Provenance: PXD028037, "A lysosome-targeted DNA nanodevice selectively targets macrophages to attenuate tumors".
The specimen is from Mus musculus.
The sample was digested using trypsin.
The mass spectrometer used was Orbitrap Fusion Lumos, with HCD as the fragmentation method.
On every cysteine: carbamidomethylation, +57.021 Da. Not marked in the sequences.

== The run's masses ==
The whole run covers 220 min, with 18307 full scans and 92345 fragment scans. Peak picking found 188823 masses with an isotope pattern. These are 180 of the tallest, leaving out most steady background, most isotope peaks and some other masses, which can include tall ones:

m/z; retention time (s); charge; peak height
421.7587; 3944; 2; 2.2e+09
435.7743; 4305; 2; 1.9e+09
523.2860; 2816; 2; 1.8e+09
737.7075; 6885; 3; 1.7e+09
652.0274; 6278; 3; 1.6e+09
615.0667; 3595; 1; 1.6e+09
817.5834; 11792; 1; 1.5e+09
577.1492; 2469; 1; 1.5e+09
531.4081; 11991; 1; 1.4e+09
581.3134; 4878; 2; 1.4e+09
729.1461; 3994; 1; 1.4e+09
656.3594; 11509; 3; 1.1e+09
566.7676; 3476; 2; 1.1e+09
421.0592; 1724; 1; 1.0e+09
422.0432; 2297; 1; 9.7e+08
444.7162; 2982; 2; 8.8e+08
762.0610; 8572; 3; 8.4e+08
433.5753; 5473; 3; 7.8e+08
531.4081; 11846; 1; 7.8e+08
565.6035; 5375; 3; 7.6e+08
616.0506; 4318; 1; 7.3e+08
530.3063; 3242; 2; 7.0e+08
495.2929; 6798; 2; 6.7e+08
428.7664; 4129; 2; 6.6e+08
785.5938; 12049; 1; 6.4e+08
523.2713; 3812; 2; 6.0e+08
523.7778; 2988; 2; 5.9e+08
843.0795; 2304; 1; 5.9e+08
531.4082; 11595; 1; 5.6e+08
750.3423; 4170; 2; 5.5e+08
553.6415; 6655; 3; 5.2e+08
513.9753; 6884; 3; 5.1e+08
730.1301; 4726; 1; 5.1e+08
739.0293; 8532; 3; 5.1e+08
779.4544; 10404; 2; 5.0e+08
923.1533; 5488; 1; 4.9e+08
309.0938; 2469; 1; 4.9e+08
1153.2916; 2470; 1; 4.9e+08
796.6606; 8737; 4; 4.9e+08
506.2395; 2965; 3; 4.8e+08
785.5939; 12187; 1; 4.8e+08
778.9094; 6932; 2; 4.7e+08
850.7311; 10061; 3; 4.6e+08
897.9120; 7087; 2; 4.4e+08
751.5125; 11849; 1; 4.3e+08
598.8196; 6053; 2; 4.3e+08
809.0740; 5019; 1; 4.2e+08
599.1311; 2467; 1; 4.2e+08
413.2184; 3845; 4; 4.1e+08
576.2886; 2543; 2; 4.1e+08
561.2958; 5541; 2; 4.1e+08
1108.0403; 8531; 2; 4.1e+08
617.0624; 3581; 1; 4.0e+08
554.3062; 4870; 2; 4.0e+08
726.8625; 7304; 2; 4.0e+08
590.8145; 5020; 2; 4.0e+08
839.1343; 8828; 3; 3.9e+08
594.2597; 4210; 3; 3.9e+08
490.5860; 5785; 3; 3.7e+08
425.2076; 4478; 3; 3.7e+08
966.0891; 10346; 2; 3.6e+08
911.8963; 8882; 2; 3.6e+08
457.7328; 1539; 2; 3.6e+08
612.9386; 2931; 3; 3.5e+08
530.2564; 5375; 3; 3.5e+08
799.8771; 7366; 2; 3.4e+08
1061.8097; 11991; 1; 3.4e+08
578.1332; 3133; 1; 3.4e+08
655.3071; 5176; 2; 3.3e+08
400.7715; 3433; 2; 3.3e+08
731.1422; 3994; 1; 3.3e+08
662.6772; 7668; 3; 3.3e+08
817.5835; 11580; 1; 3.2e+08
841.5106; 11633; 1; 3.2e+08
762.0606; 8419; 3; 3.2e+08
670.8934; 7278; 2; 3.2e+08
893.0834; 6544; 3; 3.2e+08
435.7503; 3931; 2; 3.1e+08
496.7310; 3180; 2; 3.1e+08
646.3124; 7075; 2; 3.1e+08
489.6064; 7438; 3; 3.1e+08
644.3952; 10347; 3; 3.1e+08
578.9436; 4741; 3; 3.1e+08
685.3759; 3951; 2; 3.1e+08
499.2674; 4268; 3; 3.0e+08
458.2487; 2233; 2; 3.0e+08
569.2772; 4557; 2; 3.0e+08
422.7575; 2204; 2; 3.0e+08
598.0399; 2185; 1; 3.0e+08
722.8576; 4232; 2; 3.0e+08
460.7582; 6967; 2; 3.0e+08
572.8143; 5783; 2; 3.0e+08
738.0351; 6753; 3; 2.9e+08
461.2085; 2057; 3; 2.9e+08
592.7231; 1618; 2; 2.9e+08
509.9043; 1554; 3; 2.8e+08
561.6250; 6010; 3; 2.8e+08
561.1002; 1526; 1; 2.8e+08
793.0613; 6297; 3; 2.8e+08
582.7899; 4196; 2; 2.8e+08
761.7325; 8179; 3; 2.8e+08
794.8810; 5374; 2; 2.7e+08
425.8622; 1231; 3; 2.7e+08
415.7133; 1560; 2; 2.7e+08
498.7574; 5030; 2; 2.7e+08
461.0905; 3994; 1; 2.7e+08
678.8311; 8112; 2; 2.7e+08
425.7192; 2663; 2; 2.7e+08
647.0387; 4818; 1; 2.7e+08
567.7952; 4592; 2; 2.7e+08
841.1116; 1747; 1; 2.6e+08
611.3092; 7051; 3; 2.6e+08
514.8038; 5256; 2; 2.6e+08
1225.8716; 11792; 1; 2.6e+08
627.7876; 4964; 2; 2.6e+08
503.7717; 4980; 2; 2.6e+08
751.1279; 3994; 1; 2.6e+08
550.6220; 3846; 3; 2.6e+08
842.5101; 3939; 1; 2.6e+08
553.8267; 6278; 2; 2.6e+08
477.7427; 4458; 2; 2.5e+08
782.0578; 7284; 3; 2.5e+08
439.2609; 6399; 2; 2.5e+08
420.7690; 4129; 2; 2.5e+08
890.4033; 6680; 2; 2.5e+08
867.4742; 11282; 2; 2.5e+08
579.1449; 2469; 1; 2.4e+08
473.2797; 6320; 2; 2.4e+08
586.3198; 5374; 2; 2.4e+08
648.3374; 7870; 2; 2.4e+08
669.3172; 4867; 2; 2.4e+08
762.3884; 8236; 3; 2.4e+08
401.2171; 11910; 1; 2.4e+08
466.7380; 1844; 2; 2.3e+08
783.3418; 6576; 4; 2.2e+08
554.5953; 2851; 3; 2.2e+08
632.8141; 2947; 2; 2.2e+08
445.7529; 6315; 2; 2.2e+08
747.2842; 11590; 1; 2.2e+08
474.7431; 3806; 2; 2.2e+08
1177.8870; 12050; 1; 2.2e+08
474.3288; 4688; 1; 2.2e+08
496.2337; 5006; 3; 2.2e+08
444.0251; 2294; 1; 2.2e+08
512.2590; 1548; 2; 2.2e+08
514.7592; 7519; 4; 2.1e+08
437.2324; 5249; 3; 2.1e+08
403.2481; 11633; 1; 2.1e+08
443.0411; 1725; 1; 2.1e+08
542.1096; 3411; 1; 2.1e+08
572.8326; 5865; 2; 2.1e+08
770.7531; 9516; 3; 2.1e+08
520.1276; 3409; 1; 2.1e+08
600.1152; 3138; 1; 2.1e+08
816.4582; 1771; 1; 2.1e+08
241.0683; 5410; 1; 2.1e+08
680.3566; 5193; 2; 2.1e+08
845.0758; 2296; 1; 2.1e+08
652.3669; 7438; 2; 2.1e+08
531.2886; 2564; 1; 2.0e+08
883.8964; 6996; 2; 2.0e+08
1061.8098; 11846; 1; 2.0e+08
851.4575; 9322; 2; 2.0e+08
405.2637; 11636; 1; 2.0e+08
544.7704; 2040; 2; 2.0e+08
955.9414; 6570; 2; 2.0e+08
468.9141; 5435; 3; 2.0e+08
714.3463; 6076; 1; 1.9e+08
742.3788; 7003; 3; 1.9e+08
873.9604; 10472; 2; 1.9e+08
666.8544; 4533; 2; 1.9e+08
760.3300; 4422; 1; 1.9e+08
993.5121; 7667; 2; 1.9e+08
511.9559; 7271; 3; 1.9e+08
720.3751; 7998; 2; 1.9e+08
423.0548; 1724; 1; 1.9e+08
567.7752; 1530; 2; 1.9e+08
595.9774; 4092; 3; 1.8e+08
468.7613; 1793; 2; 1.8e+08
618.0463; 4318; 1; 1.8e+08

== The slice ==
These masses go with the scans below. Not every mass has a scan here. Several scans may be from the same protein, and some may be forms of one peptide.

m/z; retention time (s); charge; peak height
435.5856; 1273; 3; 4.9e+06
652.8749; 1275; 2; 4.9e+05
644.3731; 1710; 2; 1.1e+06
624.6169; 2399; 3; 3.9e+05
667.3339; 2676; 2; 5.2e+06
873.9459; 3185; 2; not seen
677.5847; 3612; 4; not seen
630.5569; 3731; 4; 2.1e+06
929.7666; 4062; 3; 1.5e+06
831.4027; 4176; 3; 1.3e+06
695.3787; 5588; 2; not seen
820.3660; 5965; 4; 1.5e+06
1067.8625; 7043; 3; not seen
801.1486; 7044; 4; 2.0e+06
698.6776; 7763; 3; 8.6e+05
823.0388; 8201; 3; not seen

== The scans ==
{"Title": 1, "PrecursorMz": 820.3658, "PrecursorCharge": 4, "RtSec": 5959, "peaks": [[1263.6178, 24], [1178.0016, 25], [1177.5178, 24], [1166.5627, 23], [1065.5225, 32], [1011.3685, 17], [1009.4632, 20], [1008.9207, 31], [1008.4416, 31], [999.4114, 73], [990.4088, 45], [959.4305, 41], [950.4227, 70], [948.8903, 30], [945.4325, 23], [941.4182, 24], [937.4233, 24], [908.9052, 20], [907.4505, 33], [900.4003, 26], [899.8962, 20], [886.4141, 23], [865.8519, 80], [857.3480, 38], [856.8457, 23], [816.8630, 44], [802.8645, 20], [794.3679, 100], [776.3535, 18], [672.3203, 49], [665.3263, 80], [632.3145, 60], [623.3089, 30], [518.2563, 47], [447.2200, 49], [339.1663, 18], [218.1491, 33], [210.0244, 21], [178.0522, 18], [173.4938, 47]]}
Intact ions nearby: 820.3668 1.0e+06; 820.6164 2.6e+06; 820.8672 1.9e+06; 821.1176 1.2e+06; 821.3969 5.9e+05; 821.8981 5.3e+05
Annotation:
  218.1491 y2
  447.2200 y5
  518.2563 y6
  665.3263 y7
  794.3679 y8
  907.4505 y9
  1065.5225 y11
  1166.5627 y12
  1263.6178 y13
  632.3145 y13++
  1011.3685 b8
  865.8519 b14++
  776.3535 y8-H2O
  623.3089 y13-H2O++
  816.8630 b14-H3PO4++
  856.8457 b14-H2O++
  908.9052 b16-H3PO4++
  948.8903 b16-H2O++
  959.4305 b17-H3PO4++
  999.4114 b17-H2O++
  857.3480 b14-H2O++ isotope
Best candidate: HRSNS(ph)FSDEREFSAPSTPTGTLEFAGGDAK, 0.35; alternatively HRS(ph)NSFSDEREFSAPSTPTGTLEFAGGDAK, 0.30; alternatively HRSNSFS(ph)DEREFSAPSTPTGTLEFAGGDAK, 0.20; alternatively something else, 0.15
From: AHNAK nucleoprotein (Ahnak, E9Q616), if the peptide is right

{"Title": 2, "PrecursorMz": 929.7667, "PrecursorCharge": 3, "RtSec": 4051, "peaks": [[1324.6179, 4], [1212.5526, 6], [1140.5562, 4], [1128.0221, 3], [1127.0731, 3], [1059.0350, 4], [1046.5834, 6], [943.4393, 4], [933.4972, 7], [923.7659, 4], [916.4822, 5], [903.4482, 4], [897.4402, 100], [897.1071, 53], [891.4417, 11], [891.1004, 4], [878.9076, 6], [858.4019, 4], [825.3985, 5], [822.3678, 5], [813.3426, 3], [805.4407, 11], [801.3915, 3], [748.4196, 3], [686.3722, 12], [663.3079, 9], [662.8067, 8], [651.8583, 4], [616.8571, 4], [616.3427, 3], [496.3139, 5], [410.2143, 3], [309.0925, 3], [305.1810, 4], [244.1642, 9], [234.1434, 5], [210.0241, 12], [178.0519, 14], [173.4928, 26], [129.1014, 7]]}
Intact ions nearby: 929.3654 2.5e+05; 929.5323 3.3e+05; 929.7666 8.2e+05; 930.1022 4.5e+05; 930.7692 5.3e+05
Annotation:
  234.1434 y2
  305.1810 y3
  748.4196 y8
  805.4407 y9
  933.4972 y10
  1046.5834 y11
  903.4482 y19++
  410.2143 b4
  801.3915 b7
  129.1014 y1-H2O
  916.4822 y10-NH3
  1140.5562 y23-H3PO4++
  822.3678 b16-H3PO4++
  878.9076 b17-H3PO4++
  897.1071 parent-H3PO4+++
  923.7659 parent-H2O+++
  897.4402 parent-H3PO4+++ isotope
Best candidate: SKGHYEVT(ph)GSDDEAGKLQGSGVSLASK, 0.45; alternatively SKGHYEVTGS(ph)DDEAGKLQGSGVSLASK, 0.35; alternatively something else, 0.20
From: AHNAK nucleoprotein (Ahnak, E9Q616)

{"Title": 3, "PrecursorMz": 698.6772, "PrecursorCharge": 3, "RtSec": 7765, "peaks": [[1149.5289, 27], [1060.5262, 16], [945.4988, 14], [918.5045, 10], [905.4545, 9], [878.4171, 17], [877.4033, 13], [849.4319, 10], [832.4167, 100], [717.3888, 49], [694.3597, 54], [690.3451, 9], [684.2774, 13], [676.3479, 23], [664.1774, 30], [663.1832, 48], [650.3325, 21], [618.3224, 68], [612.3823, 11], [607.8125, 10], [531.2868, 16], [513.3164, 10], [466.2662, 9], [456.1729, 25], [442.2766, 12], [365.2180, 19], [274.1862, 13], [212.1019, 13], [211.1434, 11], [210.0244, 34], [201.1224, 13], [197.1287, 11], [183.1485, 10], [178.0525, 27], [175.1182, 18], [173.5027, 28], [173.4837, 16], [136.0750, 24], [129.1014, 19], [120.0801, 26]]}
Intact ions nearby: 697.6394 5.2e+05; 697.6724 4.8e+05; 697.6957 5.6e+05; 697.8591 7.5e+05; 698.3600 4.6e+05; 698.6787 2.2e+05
Annotation:
  175.1182 y1
  531.2868 y4
  618.3224 y5
  717.3888 y6
  832.4167 y7
  945.4988 y8
  1060.5262 y9
  466.2662 b5
  694.3597 b7
  905.4545 b9
  1149.5289 b11
  676.3479 b7-H2O
  183.1485 int PL-CO
  211.1434 int PL
  212.1019 int PN
  365.2180 int PPLG
  456.1729 int PNED
Best candidate: TPPLGPMPNEDIDVSNLER, 0.99
From: Large ribosomal subunit protein mL38 (Mrpl38, Q8K2M0)

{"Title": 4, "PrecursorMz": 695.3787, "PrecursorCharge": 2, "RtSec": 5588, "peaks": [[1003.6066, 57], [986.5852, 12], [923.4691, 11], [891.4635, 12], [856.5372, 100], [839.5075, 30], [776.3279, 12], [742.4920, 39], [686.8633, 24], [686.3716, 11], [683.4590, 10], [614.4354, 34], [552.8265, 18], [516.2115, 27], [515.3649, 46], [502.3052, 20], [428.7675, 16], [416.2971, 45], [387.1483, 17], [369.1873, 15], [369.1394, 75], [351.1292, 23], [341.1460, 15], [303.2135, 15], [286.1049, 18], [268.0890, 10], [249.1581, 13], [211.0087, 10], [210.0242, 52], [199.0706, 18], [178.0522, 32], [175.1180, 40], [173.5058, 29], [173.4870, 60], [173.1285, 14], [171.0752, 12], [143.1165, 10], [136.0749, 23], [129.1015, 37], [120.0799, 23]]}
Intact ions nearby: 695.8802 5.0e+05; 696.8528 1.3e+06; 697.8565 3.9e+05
Annotation:
  175.1180 y1
  303.2135 y2
  416.2971 y3
  515.3649 y4
  614.4354 y5
  742.4920 y6
  856.5372 y7
  428.7675 y7++
  1003.6066 y8
  502.3052 y8++
  552.8265 y9++
  199.0706 b2
  286.1049 b3
  387.1483 b4
  776.3279 b7
  839.5075 y7-NH3
  986.5852 y8-NH3
  268.0890 b3-H2O
  369.1394 b4-H2O
  516.2115 b5-H2O
  171.0752 a2
  686.3716 parent-H2O++
  686.8633 parent-NH3++
  120.0799 Imm-F
Best candidate: TN(-nh3)STFNQVVLKR, 0.75; alternatively something else, 0.25
From: Large ribosomal subunit protein eL18 (Rpl18, P35980), if the peptide is right

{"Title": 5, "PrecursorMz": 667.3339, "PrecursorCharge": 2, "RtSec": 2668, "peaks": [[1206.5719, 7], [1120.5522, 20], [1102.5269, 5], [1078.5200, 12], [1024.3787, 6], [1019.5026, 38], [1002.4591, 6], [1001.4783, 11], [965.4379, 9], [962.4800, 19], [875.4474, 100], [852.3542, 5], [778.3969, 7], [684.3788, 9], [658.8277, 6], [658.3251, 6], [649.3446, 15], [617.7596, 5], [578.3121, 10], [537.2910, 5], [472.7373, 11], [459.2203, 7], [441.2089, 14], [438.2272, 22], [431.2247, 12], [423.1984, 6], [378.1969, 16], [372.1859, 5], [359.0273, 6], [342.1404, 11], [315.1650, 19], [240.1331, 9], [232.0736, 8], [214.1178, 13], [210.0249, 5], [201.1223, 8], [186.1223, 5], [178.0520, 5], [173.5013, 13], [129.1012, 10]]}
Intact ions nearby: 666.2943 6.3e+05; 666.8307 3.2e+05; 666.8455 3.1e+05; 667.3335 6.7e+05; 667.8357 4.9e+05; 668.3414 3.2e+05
Annotation:
  378.1969 y4
  578.3121 y6
  649.3446 y7
  778.3969 y8
  875.4474 y9
  438.2272 y9++
  962.4800 y10
  1019.5026 y11
  1120.5522 y12
  214.1178 b3
  315.1650 b4
  372.1859 b5
  459.2203 b6
  129.1012 y1-H2O
  472.7373 y10-H2O++
  1001.4783 y11-H2O
  1002.4591 y11-NH3
  1102.5269 y12-H2O
  441.2089 b6-H2O
  186.1223 a3
  431.2247 a6
  658.3251 parent-H2O++
  658.8277 parent-NH3++
  201.1223 int VT
Best candidate: GGVTGSPEASISGSK, 0.99
From: AHNAK nucleoprotein (Ahnak, E9Q616)

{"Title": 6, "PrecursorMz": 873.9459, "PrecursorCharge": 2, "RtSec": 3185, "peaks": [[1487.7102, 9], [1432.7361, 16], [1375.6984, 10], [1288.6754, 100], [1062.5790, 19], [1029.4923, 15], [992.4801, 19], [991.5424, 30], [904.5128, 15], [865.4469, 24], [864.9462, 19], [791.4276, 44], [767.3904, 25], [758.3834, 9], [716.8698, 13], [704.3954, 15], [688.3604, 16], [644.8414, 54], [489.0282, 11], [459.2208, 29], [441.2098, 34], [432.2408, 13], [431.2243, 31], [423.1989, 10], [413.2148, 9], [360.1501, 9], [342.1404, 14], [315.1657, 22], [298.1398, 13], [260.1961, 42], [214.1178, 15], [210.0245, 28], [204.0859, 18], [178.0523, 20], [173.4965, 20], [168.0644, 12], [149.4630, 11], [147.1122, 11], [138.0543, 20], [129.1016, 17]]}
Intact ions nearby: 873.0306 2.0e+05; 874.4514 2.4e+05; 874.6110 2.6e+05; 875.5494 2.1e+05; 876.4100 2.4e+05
Compared with scan 5, the neutral mass is about 413.22 Da heavier. Shared peaks include scan 5's b3, b4 and b6. Shifted by that mass, divided by the ion's charge: scan 5's y4 to 791.4276 (y8 here), y6 to 991.5424 (y10 here), y7 to 1062.5790 (y11 here), y9 to 1288.6754 (y13 here), y9++ to 644.8414 (y13++ here).
Annotation:
  147.1122 y1
  260.1961 y2
  432.2408 y4
  704.3954 y7
  791.4276 y8
  904.5128 y9
  991.5424 y10
  1062.5790 y11
  1288.6754 y13
  644.8414 y13++
  1375.6984 y14
  688.3604 y14++
  1432.7361 y15
  716.8698 y15++
  767.3904 y16++
  214.1178 b3
  315.1657 b4
  459.2208 b6
  1487.7102 b17
  129.1016 y1-H2O
  758.3834 y16-H2O++
  441.2098 b6-H2O
  431.2243 a6
  864.9462 parent-H2O++
  865.4469 parent-NH3++
  298.1398 int PEA
Best candidate: GGVTGSPEASISGSKGDLK, 0.99
From: AHNAK nucleoprotein (Ahnak, E9Q616)

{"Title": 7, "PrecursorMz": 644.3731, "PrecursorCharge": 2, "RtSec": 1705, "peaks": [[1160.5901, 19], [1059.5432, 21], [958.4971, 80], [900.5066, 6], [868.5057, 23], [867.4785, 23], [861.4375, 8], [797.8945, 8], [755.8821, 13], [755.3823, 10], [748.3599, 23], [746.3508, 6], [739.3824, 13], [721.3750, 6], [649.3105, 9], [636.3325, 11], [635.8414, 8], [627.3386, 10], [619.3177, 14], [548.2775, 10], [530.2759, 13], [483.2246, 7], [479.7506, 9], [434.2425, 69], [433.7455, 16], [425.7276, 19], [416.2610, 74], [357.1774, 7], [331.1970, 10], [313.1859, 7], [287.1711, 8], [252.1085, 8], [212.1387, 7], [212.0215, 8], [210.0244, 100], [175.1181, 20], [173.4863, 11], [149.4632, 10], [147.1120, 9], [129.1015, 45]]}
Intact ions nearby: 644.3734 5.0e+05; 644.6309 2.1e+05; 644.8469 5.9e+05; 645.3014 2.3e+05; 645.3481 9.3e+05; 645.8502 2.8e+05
Annotation: none
Best candidate: unassigned
Some peaks fit a peptide that may have been co-isolated: KTTPIEAASSGAR, charge 2, m/z 644.85; its peaks: y1 175.1181, b3 331.1970, y6 548.2775, y7 619.3177, y8 748.3599, y9 861.4375, y10 958.4971, y11 1059.5432, y12 1160.5901

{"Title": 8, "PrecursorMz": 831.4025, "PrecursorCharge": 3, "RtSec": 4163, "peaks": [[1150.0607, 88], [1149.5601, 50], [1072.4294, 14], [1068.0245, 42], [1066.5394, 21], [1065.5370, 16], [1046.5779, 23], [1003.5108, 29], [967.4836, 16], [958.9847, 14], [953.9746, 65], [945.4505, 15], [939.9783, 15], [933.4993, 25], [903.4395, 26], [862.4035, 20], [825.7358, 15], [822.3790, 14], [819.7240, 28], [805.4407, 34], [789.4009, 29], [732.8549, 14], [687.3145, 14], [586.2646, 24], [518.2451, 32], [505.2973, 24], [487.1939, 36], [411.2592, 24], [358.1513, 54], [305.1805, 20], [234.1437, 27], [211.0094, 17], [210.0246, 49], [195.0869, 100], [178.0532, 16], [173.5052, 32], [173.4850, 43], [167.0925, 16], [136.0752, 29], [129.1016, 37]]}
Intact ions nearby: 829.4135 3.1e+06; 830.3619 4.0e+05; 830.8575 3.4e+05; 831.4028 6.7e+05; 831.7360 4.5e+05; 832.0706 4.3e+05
Annotation:
  234.1437 y2
  305.1805 y3
  505.2973 y5
  805.4407 y9
  933.4993 y10
  1046.5779 y11
  903.4395 y19++
  953.9746 y20++
  1003.5108 y21++
  1068.0245 y22++
  1149.5601 y23++
  195.0869 b2
  358.1513 b3
  487.1939 b4
  586.2646 b5
  687.3145 b6
  129.1016 y1-H2O
  945.4505 y20-NH3++
  167.0925 a2
  825.7358 parent-NH3+++
  136.0752 Imm-Y
  1150.0607 y23++ isotope
Best candidate: GHYEVTGSDDEAGKLQGSGVSLASK, 0.90
From: AHNAK nucleoprotein (Ahnak, E9Q616)

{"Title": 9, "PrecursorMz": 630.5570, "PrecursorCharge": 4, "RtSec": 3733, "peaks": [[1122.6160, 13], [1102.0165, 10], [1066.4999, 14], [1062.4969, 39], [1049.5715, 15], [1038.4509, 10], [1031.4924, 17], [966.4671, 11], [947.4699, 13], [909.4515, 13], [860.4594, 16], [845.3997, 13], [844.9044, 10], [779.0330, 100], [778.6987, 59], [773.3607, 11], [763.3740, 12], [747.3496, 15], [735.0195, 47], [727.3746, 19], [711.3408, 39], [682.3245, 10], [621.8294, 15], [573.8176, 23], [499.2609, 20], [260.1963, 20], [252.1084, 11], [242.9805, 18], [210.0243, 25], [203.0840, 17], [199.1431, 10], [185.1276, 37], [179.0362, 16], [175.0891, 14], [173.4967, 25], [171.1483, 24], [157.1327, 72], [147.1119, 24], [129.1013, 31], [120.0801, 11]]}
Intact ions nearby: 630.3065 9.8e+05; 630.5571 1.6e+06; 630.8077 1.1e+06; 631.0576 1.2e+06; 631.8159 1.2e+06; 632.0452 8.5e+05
Annotation: none
Best candidate: unknown

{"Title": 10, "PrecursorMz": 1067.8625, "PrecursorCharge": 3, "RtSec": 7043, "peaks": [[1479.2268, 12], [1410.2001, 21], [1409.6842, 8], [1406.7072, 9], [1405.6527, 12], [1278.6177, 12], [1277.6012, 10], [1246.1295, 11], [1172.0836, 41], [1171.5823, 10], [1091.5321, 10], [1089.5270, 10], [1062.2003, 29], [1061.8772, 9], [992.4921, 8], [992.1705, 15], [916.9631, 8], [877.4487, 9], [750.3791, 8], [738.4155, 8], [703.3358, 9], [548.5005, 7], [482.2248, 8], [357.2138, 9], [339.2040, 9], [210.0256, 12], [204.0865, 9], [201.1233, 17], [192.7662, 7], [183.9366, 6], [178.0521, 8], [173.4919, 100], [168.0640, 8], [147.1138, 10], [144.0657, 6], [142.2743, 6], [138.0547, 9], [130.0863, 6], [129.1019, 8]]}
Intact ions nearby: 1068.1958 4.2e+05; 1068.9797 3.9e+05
Annotation:
  147.1138 y1
  1091.5321 y9
  1277.6012 y11
  1405.6527 y13
  703.3358 y13++
  1171.5823 y22++
  129.1019 y1-H2O
  130.0863 y1-NH3
  357.2138 y3-H2O
  482.2248 b5-H2O
  201.1233 a2
  1061.8772 parent-H2O+++
  1062.2003 parent-NH3+++
Best candidate: EVGVDVNFPKVEANVQAGAGEGKWEESEVK, 0.60; alternatively something else, 0.40
From: AHNAK nucleoprotein (Ahnak, E9Q616), if the peptide is right

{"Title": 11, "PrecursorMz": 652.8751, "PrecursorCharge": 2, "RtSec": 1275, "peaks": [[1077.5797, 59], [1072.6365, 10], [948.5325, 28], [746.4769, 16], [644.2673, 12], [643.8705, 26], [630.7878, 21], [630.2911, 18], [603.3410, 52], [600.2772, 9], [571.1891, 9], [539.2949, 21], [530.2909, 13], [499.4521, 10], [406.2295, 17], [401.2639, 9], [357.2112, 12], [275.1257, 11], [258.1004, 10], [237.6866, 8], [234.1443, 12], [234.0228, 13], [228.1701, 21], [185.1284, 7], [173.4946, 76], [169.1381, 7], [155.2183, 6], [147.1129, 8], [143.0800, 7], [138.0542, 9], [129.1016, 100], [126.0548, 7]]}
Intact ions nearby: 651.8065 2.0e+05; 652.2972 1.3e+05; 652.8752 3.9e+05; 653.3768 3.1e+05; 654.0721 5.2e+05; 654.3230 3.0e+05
Annotation:
  147.1129 y1
  234.1443 y2
  406.2295 y4
  746.4769 y7
  948.5325 y9
  1077.5797 y10
  539.2949 y10++
  603.3410 y11++
  228.1701 b2
  357.2112 b3
  129.1016 y1-H2O
  530.2909 y10-H2O++
  643.8705 parent-H2O++
Best candidate: VKESDKLVATSK, 0.99
From: Sorting nexin-9 (Snx9, Q91VH2)

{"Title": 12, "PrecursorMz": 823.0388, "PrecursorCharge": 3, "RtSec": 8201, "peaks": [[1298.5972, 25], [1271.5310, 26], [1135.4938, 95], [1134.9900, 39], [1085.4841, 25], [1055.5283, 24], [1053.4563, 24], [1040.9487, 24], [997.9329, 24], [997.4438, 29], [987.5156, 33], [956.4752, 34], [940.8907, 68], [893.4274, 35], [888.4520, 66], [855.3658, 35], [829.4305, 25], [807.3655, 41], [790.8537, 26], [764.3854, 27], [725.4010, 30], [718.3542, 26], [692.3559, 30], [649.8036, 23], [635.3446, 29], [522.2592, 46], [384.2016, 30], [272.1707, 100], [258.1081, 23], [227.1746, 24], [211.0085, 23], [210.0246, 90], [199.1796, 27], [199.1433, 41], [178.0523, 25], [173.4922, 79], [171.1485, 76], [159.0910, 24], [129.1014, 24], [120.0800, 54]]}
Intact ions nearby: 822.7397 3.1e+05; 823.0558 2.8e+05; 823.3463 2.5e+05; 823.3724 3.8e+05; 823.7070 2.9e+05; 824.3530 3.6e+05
Annotation:
  692.3559 y5
  1085.4841 y8
  940.8907 y15++
  997.4438 y16++
  1040.9487 y17++
  1134.9900 y19++
  199.1433 b2
  171.1485 a2
  159.0910 Imm-W
  1135.4938 y19++ isotope
Best candidate: VVSTSLGN(deam)GDWHQYDDIICMR, 0.40; alternatively VVSTSLGNGDWHQ(deam)YDDIICMR, 0.10; alternatively something else, 0.50
From: E3 ubiquitin-protein ligase RNF213 (Rnf213, E9Q555), if the peptide is right

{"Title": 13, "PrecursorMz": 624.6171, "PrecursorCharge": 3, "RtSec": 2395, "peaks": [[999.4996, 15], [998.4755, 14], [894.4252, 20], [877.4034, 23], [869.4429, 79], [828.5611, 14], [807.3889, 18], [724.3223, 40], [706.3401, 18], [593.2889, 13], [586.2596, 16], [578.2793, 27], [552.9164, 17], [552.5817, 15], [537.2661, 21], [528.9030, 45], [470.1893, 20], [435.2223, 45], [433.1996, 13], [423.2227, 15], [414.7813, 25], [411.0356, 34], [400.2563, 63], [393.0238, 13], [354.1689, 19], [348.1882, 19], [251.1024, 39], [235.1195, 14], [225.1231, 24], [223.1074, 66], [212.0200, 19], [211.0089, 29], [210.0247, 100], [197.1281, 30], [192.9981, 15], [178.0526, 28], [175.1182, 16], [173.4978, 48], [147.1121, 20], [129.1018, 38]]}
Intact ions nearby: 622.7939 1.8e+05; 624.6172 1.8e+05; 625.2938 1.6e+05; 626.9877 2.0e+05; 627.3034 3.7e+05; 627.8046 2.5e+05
Annotation:
  433.1996 b8++
  724.3223 b13++
Best candidate: HSDITSHSCPPVEHATP, 0.60; alternatively something else, 0.40
From: Growth arrest-specific protein 6 (Gas6, Q61592), if the peptide is right

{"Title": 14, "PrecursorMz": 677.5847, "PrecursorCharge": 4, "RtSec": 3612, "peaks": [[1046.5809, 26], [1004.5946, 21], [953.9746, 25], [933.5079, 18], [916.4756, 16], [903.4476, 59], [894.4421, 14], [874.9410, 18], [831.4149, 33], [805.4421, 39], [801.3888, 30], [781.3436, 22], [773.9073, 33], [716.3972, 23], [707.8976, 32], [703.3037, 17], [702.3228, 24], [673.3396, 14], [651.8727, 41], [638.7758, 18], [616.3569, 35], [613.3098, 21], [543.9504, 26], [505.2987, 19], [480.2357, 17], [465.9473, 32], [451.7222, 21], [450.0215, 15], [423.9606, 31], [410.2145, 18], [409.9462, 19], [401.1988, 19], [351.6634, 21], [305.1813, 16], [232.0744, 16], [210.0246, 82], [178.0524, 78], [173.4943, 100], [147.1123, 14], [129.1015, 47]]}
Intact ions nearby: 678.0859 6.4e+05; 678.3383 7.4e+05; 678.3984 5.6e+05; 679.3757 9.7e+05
Compared with scan 8, this peptide measures about 215.12 Da heavier. The peaks in common include that scan's y3, y5, y9, y10, y11, y19++ and y20++. Moved by the same mass: scan 8's b2 to 410.2145 (b4 here), b4 to 702.3228 (b6 here), b5 to 801.3888 (b7 here).
Annotation:
  147.1123 y1
  305.1813 y3
  505.2987 y5
  805.4421 y9
  933.5079 y10
  1046.5809 y11
  616.3569 y13++
  651.8727 y14++
  716.3972 y15++
  773.9073 y16++
  831.4149 y17++
  874.9410 y18++
  903.4476 y19++
  953.9746 y20++
  410.2145 b4
  702.3228 b6
  351.6634 b6++
  801.3888 b7
  401.1988 b7++
  451.7222 b8++
  480.2357 b9++
  638.7758 b12++
  703.3037 b13++
  129.1015 y1-H2O
  916.4756 y10-NH3
  894.4421 y19-H2O++
  673.3396 parent-NH3++++
Best candidate: SKGHYEVTGSDDEAGKLQGSGVSLASK, 0.99
From: AHNAK nucleoprotein (Ahnak, E9Q616)

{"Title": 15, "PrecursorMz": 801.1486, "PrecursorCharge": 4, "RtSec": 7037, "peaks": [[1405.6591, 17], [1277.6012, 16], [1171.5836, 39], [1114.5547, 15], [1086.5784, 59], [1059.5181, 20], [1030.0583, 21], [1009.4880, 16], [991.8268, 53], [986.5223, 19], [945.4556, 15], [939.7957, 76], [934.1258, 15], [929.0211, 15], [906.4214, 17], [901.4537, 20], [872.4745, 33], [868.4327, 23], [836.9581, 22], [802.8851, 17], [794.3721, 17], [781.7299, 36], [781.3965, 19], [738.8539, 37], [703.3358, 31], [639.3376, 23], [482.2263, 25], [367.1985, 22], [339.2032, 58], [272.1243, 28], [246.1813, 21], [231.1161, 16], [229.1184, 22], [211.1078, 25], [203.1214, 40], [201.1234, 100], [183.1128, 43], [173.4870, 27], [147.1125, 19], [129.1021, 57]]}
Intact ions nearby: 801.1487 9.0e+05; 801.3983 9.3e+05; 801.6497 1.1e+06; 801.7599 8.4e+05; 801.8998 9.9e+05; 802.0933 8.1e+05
Annotation:
  147.1125 y1
  246.1813 y2
  906.4214 y7
  1277.6012 y11
  1405.6591 y13
  703.3358 y13++
  738.8539 y14++
  802.8851 y15++
  1009.4880 y19++
  1171.5836 y22++
  781.3965 y22+++
  868.4327 y24+++
  901.4537 y25+++
  939.7957 y26+++
  991.8268 y28+++
  229.1184 b2
  129.1021 y1-H2O
  794.3721 y15-NH3++
  1114.5547 y21-NH3++
  211.1078 b2-H2O
  367.1985 b4-H2O
  482.2263 b5-H2O
  201.1234 a2
  272.1243 int GVD
  781.7299 y22+++ isotope
Best candidate: EVGVDVNFPKVEANVQAGAGEGKWEESEVK, 0.90
From: AHNAK nucleoprotein (Ahnak, E9Q616)

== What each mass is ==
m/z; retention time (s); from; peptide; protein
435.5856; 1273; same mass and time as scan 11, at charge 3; VKESDKLVATSK; Snx9
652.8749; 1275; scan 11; VKESDKLVATSK; Snx9
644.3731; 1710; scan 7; unlabelled; -
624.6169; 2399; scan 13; HSDITSHSCPPVEHATP (uncertain); Gas6, if the peptide is right
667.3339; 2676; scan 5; GGVTGSPEASISGSK; Ahnak
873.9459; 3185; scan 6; GGVTGSPEASISGSKGDLK; Ahnak
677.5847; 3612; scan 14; SKGHYEVTGSDDEAGKLQGSGVSLASK; Ahnak
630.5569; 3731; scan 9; unlabelled; -
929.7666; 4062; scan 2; SKGHYEVT(ph)GSDDEAGKLQGSGVSLASK (site uncertain); Ahnak
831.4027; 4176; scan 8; GHYEVTGSDDEAGKLQGSGVSLASK; Ahnak
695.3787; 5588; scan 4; TN(-nh3)STFNQVVLKR (uncertain); Rpl18, if the peptide is right
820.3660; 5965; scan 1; HRSNS(ph)FSDEREFSAPSTPTGTLEFAGGDAK (only a guess); Ahnak, if the peptide is right
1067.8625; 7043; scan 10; EVGVDVNFPKVEANVQAGAGEGKWEESEVK (uncertain); Ahnak, if the peptide is right
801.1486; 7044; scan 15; EVGVDVNFPKVEANVQAGAGEGKWEESEVK; Ahnak
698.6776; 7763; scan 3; TPPLGPMPNEDIDVSNLER; Mrpl38
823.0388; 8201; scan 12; VVSTSLGN(deam)GDWHQYDDIICMR (only a guess); Rnf213, if the peptide is right

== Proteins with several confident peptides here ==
- Scans 2, 5, 6, 8, 14 and 15: 5 peptides of AHNAK nucleoprotein (Ahnak, E9Q616). These scans cover residues 5450-5479, 5499-5517 and 5598-5624 of its 5656 residues. Scans 1 and 10 may belong here too.